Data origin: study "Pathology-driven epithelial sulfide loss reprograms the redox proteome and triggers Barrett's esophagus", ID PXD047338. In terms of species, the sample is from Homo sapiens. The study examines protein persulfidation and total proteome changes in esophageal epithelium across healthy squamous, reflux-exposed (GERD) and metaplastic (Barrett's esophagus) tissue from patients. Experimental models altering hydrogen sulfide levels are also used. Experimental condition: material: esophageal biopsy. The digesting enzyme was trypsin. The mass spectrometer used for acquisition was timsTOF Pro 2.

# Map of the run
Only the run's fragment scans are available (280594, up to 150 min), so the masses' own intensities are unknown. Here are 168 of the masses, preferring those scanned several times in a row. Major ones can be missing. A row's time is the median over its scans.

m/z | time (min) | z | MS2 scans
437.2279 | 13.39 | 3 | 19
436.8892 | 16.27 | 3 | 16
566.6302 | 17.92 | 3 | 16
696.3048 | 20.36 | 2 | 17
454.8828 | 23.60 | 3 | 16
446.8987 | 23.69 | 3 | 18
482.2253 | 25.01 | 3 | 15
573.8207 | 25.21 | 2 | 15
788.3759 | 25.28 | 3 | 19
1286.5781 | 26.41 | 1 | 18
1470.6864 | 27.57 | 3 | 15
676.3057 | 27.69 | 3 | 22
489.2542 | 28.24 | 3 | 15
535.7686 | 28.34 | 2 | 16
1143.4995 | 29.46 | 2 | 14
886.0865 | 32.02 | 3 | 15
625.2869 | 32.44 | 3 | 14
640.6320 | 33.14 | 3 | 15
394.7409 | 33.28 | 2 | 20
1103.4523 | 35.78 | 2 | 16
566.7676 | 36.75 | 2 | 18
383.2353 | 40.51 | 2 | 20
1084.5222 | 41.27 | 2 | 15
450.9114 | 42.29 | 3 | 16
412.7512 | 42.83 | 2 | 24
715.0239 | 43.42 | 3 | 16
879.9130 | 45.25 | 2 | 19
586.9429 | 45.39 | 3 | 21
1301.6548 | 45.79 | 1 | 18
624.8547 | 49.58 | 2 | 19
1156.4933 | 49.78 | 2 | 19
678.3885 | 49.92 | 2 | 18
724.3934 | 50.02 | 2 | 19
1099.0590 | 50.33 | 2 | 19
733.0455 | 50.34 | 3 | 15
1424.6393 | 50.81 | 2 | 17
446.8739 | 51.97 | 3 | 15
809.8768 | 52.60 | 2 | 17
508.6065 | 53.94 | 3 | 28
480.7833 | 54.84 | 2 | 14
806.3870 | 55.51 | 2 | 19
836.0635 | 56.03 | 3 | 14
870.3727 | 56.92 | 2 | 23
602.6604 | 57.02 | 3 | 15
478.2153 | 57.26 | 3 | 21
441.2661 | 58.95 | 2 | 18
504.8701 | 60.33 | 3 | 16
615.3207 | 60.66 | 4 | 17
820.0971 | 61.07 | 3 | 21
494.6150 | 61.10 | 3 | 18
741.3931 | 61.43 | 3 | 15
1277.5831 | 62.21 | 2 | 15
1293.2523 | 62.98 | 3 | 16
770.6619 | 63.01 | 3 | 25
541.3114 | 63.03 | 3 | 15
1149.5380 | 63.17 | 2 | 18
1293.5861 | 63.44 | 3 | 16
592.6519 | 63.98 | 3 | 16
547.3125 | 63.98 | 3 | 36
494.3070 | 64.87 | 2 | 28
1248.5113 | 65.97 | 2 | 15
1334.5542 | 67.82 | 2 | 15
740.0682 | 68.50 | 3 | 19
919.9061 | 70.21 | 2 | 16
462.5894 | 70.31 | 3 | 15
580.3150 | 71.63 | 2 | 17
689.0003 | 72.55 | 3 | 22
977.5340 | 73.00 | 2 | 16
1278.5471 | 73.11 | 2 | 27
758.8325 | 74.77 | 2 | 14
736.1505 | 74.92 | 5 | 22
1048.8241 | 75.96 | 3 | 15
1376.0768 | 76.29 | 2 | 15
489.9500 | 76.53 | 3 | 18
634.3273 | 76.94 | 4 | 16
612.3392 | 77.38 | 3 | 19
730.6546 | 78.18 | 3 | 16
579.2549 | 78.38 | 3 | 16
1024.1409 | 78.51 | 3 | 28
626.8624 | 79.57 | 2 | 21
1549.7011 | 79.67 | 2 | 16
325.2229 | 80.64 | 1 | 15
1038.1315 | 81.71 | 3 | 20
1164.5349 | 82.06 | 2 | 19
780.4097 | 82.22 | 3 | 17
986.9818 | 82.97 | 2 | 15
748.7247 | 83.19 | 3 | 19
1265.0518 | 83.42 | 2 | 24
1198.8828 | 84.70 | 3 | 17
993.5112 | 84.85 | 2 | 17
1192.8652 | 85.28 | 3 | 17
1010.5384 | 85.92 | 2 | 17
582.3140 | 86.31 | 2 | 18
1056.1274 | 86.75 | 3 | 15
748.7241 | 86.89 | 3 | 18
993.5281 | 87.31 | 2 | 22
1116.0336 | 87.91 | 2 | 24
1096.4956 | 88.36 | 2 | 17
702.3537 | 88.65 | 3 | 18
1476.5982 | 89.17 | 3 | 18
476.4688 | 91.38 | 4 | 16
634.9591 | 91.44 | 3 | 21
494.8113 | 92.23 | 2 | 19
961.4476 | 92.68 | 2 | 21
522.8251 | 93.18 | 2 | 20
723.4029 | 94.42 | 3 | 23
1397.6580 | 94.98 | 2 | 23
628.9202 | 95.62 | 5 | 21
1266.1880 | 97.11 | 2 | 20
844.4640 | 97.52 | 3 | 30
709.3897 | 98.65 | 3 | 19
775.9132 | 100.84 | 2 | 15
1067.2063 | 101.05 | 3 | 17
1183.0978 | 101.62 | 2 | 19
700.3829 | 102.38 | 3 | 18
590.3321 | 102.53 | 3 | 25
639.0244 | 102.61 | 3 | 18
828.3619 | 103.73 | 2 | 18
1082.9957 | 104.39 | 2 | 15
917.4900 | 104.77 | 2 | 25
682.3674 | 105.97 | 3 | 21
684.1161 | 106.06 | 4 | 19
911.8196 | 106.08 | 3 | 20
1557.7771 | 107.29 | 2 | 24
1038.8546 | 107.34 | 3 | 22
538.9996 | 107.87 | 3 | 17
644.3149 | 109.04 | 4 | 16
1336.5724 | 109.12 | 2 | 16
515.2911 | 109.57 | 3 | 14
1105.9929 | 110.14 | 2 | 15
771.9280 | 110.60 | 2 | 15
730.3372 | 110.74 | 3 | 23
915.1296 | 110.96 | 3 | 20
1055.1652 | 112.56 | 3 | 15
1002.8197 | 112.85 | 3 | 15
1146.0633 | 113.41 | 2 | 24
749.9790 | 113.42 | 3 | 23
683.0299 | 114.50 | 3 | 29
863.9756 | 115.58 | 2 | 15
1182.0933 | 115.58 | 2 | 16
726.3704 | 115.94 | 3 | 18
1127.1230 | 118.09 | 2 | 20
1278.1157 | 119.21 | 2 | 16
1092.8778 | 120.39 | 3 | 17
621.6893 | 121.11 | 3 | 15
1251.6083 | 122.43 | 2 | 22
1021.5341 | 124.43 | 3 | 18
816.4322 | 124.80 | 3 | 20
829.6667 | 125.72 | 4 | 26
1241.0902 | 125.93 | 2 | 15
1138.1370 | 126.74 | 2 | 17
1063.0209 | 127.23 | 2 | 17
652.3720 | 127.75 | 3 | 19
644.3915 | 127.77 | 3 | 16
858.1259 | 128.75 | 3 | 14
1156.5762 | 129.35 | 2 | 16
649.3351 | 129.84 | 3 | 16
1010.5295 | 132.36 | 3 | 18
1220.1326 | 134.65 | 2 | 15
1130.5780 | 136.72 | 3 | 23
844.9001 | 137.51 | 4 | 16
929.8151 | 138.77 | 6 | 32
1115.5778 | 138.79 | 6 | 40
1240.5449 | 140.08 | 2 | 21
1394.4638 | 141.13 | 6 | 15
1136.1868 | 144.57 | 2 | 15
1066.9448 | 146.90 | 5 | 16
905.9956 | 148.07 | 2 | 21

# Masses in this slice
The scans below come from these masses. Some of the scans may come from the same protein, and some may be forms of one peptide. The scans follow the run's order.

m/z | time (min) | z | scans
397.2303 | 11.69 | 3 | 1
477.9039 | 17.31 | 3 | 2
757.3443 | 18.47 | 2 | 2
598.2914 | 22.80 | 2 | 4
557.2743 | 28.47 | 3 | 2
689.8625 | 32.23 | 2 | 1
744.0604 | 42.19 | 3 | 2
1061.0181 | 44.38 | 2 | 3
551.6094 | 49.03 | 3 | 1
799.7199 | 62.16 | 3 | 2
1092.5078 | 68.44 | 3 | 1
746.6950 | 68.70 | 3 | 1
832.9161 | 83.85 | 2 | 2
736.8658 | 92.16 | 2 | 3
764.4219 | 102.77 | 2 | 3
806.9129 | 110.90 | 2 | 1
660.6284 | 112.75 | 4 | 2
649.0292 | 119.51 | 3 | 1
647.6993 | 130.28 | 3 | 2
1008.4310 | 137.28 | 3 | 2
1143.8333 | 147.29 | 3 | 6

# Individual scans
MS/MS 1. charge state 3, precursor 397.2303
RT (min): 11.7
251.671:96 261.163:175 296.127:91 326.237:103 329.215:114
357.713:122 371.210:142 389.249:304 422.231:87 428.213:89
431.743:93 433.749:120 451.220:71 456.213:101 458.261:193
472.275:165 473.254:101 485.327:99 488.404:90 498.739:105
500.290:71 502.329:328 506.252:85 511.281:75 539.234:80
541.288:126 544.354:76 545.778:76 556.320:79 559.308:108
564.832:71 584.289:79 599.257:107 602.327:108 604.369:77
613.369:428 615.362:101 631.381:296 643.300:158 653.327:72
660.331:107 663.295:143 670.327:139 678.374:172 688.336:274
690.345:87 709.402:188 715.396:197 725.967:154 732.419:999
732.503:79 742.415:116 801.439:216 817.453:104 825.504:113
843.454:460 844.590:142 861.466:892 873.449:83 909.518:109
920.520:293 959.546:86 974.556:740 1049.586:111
Peptide candidates:
1. SKIETEIKNK, probability 0.99
From: Calcyclin-binding protein (CACYBP, Q9HB71)
Labelled peaks:
251.671,y4++
329.215,b3
357.713,y6-H2O++
389.249,y3
422.231,y7-H2O++
458.261,b4
472.275,internal-KIET
502.329,y4
541.288,b5-H2O
559.308,b5
613.369,y5-H2O
631.381,y5
715.396,y6-NH3
732.419,y6
801.439,b7
843.454,y7-H2O
861.466,y7
974.556,y8

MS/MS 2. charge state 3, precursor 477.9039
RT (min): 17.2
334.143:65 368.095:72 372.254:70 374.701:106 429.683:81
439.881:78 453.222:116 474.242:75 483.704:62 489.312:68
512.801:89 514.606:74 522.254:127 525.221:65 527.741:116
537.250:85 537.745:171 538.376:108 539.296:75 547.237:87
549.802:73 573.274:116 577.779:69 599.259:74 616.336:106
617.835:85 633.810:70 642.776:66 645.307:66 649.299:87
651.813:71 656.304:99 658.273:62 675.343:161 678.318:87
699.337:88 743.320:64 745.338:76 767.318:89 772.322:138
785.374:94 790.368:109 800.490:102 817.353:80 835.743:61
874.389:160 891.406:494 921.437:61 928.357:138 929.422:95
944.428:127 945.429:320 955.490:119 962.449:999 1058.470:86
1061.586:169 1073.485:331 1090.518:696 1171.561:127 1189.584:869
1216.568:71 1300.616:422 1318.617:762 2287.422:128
Peptide candidates:
1. LEVQATDREENK, probability 0.99
From: DNA topoisomerase 1 (TOP1, P11387)
Labelled peaks:
537.250,y9-NH3++
577.779,b10-NH3++
675.343,y5
790.368,y6
874.389,y7-NH3
891.406,y7
944.428,y8-H2O
945.429,y8-NH3
962.449,y8
1073.485,y9-NH3
1090.518,y9
1171.561,b10
1189.584,y10
1300.616,y11-H2O
1318.617,y11

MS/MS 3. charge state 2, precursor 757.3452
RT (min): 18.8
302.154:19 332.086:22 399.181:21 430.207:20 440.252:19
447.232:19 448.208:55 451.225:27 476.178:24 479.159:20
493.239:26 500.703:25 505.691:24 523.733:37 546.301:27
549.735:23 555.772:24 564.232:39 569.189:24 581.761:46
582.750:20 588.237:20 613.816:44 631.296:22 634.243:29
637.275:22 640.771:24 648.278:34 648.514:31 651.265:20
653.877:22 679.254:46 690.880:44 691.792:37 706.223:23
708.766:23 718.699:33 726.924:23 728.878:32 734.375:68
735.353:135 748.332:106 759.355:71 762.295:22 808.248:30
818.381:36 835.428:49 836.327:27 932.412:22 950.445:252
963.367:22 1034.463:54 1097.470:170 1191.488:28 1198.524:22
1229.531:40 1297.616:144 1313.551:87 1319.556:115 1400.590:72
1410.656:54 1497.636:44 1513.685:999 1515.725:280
Peptide candidates:
1. LSSEM(ox)N(deam)TSTVNSAR, probability 0.99
From: Lamin-B1 (LMNB1, P20700)
Labelled peaks:
399.181,b4-H2O
430.207,y4-NH3
447.232,y4
546.301,y5
564.232,b5
648.278,y12-H2O++
651.265,a6
679.254,b6
691.792,y13-H2O++
734.375,y7
748.332,p-H2O++
762.295,b7-H2O
835.428,y8
950.445,y9
1097.470,y10
1313.551,y12
1400.590,y13

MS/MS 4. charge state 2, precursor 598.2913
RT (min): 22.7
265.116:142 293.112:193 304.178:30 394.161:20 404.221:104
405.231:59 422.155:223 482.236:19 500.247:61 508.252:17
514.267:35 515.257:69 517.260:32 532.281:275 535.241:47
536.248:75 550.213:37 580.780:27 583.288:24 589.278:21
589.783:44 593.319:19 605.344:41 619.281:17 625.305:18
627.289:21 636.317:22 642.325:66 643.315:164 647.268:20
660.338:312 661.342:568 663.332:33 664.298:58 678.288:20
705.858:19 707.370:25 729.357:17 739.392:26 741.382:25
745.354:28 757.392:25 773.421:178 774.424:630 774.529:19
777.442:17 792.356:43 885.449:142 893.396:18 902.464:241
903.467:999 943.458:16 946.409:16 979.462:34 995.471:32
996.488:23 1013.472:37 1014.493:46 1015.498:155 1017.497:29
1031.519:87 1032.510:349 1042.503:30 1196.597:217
Peptide candidates:
1. YEELQQTAGR as its M+1 isotope, probability 0.90
2. YEEQELKEK, probability 0.05
Different peptides fit this precursor.
From: Keratin, type II cytoskeletal 5 (KRT5, P13647) (or a close relative), a common contaminant
Labelled peaks (first sequence):
265.116,a2
293.112,b2
394.161,a3
404.221,y4
422.155,b3
514.267,y5-H2O
515.257,y5-NH3
532.281,y5
535.241,b4
536.248,b4 13C
589.278,p-NH3++
589.783,p-NH3++ 13C
642.325,y6-H2O
643.315,y6-NH3
660.338,y6
661.342,y6 13C
773.421,y7
774.424,y7 13C
902.464,y8
903.467,y8 13C
946.409,b8-NH3

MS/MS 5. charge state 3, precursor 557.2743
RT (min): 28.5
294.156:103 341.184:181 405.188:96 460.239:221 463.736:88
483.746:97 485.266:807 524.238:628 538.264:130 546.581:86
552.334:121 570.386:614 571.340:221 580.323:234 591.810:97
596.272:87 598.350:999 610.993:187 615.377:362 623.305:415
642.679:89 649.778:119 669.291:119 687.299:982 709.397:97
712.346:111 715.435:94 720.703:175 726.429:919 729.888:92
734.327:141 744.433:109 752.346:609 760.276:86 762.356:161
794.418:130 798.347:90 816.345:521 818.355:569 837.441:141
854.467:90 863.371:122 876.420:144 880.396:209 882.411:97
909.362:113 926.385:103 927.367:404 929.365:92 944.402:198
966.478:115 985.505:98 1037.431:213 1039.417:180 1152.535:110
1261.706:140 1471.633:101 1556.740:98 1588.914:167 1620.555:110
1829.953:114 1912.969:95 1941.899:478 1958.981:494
Peptide candidates:
1. KVEQLQQEYTEM(ox)K, probability 0.99
From: E3 ubiquitin/ISG15 ligase TRIM25 (TRIM25, Q14258)
Labelled peaks:
460.239,y4-CH4SO
483.746,b8-NH3++
485.266,b4
524.238,y4
598.350,b5
623.305,y5-CH4SO
669.291,y5-H2O
687.299,y5
709.397,b6-NH3
752.346,y6-CH4SO
762.356,b12++
798.347,y6-H2O
816.345,y6
837.441,b7-NH3
854.467,b7
926.385,y7-H2O
927.367,y7-NH3
944.402,y7
966.478,b8-NH3

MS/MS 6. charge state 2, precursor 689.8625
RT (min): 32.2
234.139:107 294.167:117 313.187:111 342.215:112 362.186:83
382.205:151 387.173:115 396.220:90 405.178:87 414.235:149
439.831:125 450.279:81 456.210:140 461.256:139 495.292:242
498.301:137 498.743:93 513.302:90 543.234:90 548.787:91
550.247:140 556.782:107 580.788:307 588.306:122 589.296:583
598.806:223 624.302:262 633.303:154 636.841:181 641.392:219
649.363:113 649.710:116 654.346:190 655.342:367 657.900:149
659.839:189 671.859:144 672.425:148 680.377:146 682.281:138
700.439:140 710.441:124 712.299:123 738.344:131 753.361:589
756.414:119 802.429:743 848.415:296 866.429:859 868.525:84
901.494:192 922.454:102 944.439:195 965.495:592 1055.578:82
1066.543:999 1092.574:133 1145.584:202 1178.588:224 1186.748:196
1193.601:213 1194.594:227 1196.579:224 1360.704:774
Peptide candidates:
1. ALQTVIEM(ox)KDSK, probability 0.99
From: ELKS/Rab6-interacting/CAST family member 1 (ERC1, Q8IUD2)
Labelled peaks:
313.187,b3
396.220,b4-H2O
405.178,internal-EM(ox)K
414.235,b4
495.292,b5-H2O
513.302,b5
589.296,y10-NH3++
624.302,y5
654.346,y11++
802.429,y7-CH4SO
848.415,y7-H2O
866.429,y7
901.494,y8-CH4SO
965.495,y8
1066.543,y9
1145.584,b10
1194.594,y10

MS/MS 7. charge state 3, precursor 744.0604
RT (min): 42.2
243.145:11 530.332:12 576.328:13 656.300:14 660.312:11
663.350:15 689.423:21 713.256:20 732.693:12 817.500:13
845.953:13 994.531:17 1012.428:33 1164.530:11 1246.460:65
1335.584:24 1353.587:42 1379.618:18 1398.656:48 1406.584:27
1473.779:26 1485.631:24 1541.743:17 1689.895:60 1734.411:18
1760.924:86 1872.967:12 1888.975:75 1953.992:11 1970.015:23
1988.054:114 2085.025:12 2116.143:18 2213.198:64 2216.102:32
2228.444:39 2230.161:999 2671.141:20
Compared with scan 2, the neutral mass is about 798.47 Da heavier. Moved by the same mass: scan 2's y7 to 1689.895 (y15 here), y8 to 1760.924 (y16 here), y9 to 1888.975 (y17 here), y10 to 1988.054 (y18 here).
Peptide candidates:
1. LEVQATDREENKQIALGTSK, probability 0.90
From: DNA topoisomerase 1 (TOP1, P11387)
Labelled peaks:
576.328,y6
689.423,y7
994.531,y18++
1473.779,y13
1541.743,b13
1689.895,y15
1760.924,y16
1888.975,y17
1970.015,y18-H2O
1988.054,y18

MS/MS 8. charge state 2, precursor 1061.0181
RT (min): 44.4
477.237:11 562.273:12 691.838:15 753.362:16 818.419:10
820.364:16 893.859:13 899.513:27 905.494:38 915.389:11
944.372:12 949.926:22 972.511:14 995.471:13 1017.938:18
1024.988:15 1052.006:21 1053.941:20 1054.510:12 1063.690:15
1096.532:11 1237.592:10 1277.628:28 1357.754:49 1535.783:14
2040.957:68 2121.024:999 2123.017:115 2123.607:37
Peptide candidates: unknown

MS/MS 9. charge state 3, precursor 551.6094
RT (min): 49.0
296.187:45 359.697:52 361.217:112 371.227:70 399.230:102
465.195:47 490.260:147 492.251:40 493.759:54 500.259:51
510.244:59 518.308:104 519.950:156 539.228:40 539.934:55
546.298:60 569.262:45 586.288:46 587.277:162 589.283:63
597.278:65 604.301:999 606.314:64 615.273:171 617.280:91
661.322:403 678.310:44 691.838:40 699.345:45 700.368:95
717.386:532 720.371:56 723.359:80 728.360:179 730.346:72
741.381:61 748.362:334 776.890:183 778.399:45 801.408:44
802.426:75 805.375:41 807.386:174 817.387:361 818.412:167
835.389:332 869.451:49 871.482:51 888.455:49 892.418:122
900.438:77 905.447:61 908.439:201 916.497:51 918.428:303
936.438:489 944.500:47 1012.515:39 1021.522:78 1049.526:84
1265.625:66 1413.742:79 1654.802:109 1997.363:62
Peptide candidates:
1. IREFDSSTLNESVR, probability 0.99
From: Protein YIPF6 (YIPF6, Q96EC8)
Labelled peaks:
361.217,y3
399.230,b3
490.260,y4
518.308,a4
546.298,b4
586.288,y5-H2O
587.277,y5-NH3
604.301,y5
661.322,b5
700.368,y6-NH3
717.386,y6
730.346,b6-H2O
748.362,b6
801.408,y7-NH3
817.387,b7-H2O
835.389,b7
908.439,a8
918.428,b8-H2O
936.438,b8
1021.522,a9
1049.526,b9

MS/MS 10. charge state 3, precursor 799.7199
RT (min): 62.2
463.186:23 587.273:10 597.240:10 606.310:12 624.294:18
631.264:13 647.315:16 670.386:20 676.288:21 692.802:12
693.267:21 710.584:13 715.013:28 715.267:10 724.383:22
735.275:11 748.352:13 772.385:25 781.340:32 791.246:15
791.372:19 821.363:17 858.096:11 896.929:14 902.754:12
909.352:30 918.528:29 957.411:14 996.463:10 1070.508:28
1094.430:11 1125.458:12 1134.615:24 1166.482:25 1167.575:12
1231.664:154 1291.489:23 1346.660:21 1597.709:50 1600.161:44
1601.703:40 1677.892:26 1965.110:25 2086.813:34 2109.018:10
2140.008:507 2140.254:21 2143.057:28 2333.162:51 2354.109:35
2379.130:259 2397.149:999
Peptide candidates:
1. EKPSYDTETDPSEGLM(ox)NVLKK, probability 0.90
From: Calcyclin-binding protein (CACYBP, Q9HB71)
Labelled peaks:
587.273,b5-H2O
693.267,internal-PSYDTE
724.383,y13++
821.363,b7
896.929,y16++
918.528,y8
1070.508,y19++
1134.615,y10
1166.482,b10
1231.664,y11
2140.008,y19
2397.149,p

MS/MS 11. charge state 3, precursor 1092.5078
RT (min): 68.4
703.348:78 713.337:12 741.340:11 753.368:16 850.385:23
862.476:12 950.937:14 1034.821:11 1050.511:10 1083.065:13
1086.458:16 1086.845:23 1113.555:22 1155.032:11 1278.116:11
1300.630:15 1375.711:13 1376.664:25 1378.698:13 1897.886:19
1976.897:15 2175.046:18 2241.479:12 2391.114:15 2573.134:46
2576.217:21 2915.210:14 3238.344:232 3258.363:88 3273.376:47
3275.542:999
Peptide candidates:
1. AADGPGDRFIIGESQAGEQPTQTVM(ox)PGQVM(ox)R, probability 0.60
2. anything else, probability 0.40
From: Gephyrin (GPHN, Q9NQX3), if the peptide is right
Labelled peaks:
703.348,y6
850.385,y7
1050.511,y9
1086.845,p-NH3+++
1113.555,b11
1155.032,b23-H2O++
1376.664,y12
1976.897,y18
2573.134,b25

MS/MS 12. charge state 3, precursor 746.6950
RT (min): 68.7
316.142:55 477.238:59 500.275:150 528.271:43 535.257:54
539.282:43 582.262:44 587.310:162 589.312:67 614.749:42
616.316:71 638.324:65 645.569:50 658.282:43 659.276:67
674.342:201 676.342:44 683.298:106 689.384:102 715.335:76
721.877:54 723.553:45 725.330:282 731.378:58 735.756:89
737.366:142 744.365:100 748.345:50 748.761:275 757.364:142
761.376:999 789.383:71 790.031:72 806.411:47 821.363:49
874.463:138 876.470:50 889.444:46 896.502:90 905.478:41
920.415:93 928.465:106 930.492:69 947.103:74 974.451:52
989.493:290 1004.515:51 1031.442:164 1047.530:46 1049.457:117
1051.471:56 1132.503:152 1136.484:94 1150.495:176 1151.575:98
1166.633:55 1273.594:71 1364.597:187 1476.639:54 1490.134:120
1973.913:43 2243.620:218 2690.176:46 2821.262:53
Peptide candidates:
1. EVYEHVYETVDISSSPEVR, probability 0.99
From: Protein lin-7 homolog C (LIN7C, Q9NUP9)
Labelled peaks:
500.275,y4
587.310,y5
658.282,b5
674.342,y6
744.365,y7-NH3
757.364,b6
761.376,y7
874.463,y8
920.415,b7
989.493,y9
1031.442,b8-H2O
1049.457,b8
1132.503,b9-H2O
1150.495,b9
1364.597,b11

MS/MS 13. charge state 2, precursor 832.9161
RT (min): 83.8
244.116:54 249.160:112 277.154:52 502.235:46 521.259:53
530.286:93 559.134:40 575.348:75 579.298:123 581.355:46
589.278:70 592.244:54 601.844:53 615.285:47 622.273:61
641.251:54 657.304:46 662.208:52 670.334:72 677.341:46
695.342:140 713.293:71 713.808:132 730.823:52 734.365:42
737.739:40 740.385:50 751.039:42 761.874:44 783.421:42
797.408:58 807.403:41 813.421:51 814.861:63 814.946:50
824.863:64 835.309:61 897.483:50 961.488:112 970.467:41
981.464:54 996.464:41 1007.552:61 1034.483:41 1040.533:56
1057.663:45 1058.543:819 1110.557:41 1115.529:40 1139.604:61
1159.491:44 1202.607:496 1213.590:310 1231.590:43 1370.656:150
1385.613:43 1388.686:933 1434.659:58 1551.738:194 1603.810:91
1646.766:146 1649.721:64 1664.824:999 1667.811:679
Peptide candidates:
1. IYWGSPEEQSLLSR, probability 0.90
From: Tumor protein p63-regulated gene 1 protein (TPRG1, Q6ZUI0)
Labelled peaks:
249.160,a2
277.154,b2
521.259,y9-NH3++
575.348,y5
589.278,b5-H2O
961.488,y8
1040.533,y9-H2O
1058.543,y9
1159.491,b10-H2O
1202.607,y11
1370.656,y12-H2O
1388.686,y12
1551.738,y13
1664.824,p

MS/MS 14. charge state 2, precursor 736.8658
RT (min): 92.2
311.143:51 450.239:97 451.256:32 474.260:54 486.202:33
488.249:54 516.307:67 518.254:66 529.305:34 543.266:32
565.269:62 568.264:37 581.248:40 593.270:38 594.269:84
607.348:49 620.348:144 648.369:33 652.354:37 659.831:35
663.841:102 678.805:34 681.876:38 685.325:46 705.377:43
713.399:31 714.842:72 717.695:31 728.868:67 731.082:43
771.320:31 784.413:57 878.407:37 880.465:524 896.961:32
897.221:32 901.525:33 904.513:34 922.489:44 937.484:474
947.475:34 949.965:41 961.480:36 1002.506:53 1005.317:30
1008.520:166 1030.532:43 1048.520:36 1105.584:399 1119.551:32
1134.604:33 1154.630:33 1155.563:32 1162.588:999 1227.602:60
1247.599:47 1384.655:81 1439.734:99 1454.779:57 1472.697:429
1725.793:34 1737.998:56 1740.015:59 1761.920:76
Peptide candidates:
1. FYGPAGPYGIFAGR, probability 0.99
From: Membrane-associated progesterone receptor component 2 (PGRMC2, O15173)
Labelled peaks:
311.143,b2
450.239,y4
593.270,b6
620.348,y6
880.465,y8
937.484,y9
1008.520,y10
1105.584,y11
1162.588,y12

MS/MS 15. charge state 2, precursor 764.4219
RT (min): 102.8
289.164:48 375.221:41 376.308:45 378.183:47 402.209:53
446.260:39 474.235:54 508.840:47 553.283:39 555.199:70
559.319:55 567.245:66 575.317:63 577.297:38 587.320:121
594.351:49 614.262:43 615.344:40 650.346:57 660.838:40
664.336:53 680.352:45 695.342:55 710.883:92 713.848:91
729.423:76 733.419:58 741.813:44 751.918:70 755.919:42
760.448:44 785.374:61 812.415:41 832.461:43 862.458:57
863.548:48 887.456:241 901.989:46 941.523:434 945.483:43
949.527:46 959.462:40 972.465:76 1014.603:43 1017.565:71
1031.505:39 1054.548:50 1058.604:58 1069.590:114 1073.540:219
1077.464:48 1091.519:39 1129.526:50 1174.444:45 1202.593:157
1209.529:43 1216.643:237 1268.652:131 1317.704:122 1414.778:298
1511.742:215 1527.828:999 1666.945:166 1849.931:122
Peptide candidates:
1. LPTFGAPEQLVDLK, probability 0.99
From: E3 ubiquitin/ISG15 ligase TRIM25 (TRIM25, Q14258)
Labelled peaks:
375.221,y3
474.235,internal-PTFGA
587.320,b6
650.346,y12-H2O++
755.919,p-NH3++
941.523,y8
1054.548,b10
1069.590,y10
1216.643,y11
1268.652,b12
1317.704,y12
1414.778,y13

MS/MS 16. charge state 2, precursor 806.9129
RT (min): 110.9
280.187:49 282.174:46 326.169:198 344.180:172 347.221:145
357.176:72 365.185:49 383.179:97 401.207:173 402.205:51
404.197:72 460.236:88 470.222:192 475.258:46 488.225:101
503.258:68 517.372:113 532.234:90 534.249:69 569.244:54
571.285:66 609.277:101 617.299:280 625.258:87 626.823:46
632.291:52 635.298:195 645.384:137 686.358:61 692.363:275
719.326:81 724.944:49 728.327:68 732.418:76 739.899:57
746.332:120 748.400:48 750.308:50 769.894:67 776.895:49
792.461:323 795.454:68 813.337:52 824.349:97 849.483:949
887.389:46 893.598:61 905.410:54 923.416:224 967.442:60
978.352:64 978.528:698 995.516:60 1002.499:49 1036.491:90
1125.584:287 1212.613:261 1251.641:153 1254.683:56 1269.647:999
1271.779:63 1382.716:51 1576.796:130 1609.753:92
Peptide candidates:
1. (ac)-STIGSFEGFQAVSLK, probability 0.99
From: Tumor protein p63-regulated gene 1 protein (TPRG1, Q6ZUI0)
Labelled peaks:
326.169,b3-H2O
344.180,b3
401.207,b4
470.222,b5-H2O
617.299,b6-H2O
626.823,y12-NH3++
635.298,b6
645.384,y6
746.332,b7-H2O
792.461,y7
849.483,y8
978.528,y9
1125.584,y10
1212.613,y11
1251.641,y12-H2O
1269.647,y12
1382.716,y13

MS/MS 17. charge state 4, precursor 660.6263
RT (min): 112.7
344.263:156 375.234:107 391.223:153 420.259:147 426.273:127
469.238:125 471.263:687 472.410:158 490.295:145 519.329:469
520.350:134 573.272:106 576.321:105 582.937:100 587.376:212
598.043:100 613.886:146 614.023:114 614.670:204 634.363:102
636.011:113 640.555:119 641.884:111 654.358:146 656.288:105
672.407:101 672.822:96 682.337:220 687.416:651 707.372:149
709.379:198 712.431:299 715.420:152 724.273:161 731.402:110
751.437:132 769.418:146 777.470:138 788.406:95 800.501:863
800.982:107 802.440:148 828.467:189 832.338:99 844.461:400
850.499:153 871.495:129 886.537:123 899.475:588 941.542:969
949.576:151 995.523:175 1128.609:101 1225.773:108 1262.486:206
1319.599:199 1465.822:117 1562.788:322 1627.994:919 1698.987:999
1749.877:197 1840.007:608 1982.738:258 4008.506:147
Peptide candidates:
1. KPPPVPALPSKLPTFGAPEQLVDLK, probability 0.90
From: E3 ubiquitin/ISG15 ligase TRIM25 (TRIM25, Q14258)
Labelled peaks:
420.259,b4
471.263,y8++
519.329,b5
587.376,y5
614.023,y17+++
682.337,internal-PEQLVD
687.416,b7
712.431,b14++
777.470,b15-NH3++
800.501,b8
828.467,y15++
844.461,y7
941.542,y8
995.523,y9-NH3
1225.773,b12
1698.987,b17
1840.007,y17

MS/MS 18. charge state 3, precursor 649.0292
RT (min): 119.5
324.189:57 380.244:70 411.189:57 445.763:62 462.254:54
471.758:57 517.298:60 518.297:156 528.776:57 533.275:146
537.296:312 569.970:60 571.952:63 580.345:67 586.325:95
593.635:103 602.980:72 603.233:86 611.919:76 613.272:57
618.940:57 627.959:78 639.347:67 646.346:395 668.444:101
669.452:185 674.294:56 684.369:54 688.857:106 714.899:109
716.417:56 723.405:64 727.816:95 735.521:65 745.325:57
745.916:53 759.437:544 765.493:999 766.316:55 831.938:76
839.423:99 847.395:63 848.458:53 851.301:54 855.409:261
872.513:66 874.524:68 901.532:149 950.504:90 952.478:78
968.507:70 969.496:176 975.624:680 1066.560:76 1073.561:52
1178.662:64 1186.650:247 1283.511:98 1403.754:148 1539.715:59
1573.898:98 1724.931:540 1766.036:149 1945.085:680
Peptide candidates:
1. KRLNLEEW(kyn)ILEQLTR, probability 0.35
2. anything else, probability 0.65
From: Protein phosphatase 1 regulatory subunit 14B (PPP1R14B, Q96C90), if the peptide is right
Labelled peaks:
517.298,y4
528.776,b8-NH3++
537.296,b8++
646.346,y5
714.899,b11++
759.437,y6
872.513,y7
1073.561,b8
1186.650,b9
1945.085,p

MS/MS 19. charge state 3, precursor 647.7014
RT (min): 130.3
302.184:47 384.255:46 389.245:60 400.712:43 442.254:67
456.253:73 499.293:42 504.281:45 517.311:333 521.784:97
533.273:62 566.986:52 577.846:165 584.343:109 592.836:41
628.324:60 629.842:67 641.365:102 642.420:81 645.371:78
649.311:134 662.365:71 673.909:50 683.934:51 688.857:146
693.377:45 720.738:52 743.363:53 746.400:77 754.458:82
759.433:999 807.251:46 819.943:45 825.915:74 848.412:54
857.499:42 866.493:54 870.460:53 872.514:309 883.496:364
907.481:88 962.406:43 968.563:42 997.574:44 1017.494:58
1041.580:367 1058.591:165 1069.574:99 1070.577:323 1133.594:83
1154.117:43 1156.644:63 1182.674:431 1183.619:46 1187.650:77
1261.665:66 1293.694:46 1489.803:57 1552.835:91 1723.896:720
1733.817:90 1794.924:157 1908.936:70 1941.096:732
Peptide candidates:
1. KRLNLEEWILEQLTR, probability 0.90
From: Protein phosphatase 1 regulatory subunit 14B (PPP1R14B, Q96C90)
Labelled peaks:
389.245,y3
442.254,b7++
499.293,y4-H2O
517.311,y4
754.458,b6
759.433,y6
819.943,y13-H2O++
872.514,y7
883.496,b7
1041.580,y8-NH3
1058.591,y8
1069.574,b8
1182.674,b9
1187.650,y9
1552.835,b12
1941.096,p
Probably mixed in: FASFIDKVQFLEQQNK (3+, m/z 648.00): y9 1133.594, y12 1489.803, y14 1723.896, y15 1794.924

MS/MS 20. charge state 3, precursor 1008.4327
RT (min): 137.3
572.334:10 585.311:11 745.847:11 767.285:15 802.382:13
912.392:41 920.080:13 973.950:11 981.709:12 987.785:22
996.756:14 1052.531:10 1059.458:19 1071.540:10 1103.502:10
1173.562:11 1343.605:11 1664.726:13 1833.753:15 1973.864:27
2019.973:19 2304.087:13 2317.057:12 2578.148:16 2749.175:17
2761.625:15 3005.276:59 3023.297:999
Peptide candidates:
1. EGSGGGGGM(ox)DDIFSHIFGGGLFGFM(ox)GNQSR, probability 0.60
2. anything else, probability 0.40
From: DnaJ homolog subfamily A member 2 (DNAJA2, O60884), if the peptide is right
Labelled peaks:
745.847,y14++
802.382,y15++
912.392,y8
1059.458,y9
1343.605,y13
3023.297,p

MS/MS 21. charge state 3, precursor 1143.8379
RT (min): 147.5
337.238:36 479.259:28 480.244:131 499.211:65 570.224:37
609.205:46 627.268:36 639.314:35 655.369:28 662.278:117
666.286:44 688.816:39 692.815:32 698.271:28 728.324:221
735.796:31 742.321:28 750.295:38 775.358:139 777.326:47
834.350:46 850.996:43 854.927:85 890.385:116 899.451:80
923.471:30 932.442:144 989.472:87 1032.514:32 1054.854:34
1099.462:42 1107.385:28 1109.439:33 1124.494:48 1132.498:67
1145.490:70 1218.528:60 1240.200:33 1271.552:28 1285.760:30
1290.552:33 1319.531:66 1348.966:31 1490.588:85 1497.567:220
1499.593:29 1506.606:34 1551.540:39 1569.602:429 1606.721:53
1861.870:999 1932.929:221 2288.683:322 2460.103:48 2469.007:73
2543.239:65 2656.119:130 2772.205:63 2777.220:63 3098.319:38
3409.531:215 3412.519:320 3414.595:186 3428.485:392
Peptide candidates:
1. NPTDEYLEGMMSEAPGPINFTM(ox)FLTM(ox)FGEK, probability 0.60
2. anything else, probability 0.40
From: Myosin regulatory light polypeptide 9 (MYL9, P24844), if the peptide is right
Labelled peaks:
479.259,internal-PGPIN
480.244,y4
627.268,y5
728.324,y6
1218.528,y10-H2O
1290.552,y23-NH3++
1497.567,b13
1861.870,y16
1932.929,y17

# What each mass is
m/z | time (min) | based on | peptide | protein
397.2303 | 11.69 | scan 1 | SKIETEIKNK | CACYBP
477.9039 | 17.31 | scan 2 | LEVQATDREENK | TOP1
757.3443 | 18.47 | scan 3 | LSSEM(ox)N(deam)TSTVNSAR | LMNB1
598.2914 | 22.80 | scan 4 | YEELQQTAGR as its M+1 isotope | KRT5 (or a close relative), a contaminant
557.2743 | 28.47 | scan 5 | KVEQLQQEYTEM(ox)K | TRIM25
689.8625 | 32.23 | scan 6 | ALQTVIEM(ox)KDSK | ERC1
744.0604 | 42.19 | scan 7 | LEVQATDREENKQIALGTSK | TOP1
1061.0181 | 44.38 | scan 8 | no label | -
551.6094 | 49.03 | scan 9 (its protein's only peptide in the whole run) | IREFDSSTLNESVR | YIPF6 (rests on one peptide)
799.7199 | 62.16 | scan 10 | EKPSYDTETDPSEGLM(ox)NVLKK | CACYBP
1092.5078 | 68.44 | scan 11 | AADGPGDRFIIGESQAGEQPTQTVM(ox)PGQVM(ox)R (uncertain) | GPHN, if the peptide is right
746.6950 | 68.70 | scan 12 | EVYEHVYETVDISSSPEVR | LIN7C
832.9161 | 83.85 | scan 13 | IYWGSPEEQSLLSR | TPRG1
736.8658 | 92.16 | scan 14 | FYGPAGPYGIFAGR | PGRMC2
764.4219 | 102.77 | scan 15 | LPTFGAPEQLVDLK | TRIM25
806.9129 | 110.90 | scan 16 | (ac)-STIGSFEGFQAVSLK | TPRG1
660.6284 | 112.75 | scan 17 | KPPPVPALPSKLPTFGAPEQLVDLK | TRIM25
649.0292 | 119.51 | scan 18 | KRLNLEEW(kyn)ILEQLTR (only a guess) | PPP1R14B, if the peptide is right
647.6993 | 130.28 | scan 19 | KRLNLEEWILEQLTR | PPP1R14B
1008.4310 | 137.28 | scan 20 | EGSGGGGGM(ox)DDIFSHIFGGGLFGFM(ox)GNQSR (uncertain) | DNAJA2, if the peptide is right
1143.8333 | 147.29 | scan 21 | NPTDEYLEGMMSEAPGPINFTM(ox)FLTM(ox)FGEK (uncertain) | MYL9, if the peptide is right

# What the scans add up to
- Scans 1 and 10: 2 peptides of Calcyclin-binding protein (CACYBP, Q9HB71). These scans cover residues 34-43 and 177-197 of its 228 residues.
- Scans 2 and 7: 2 peptides of DNA topoisomerase 1 (TOP1, P11387). These scans cover residues 701-720 of its 765 residues.
- Scans 5, 15 and 17: 3 peptides of E3 ubiquitin/ISG15 ligase TRIM25 (TRIM25, Q14258). These scans cover residues 237-249 and 392-416 of its 630 residues.
- Scans 13 and 16: 2 peptides of Tumor protein p63-regulated gene 1 protein (TPRG1, Q6ZUI0). These scans cover residues 2-16 and 168-181 of its 275 residues.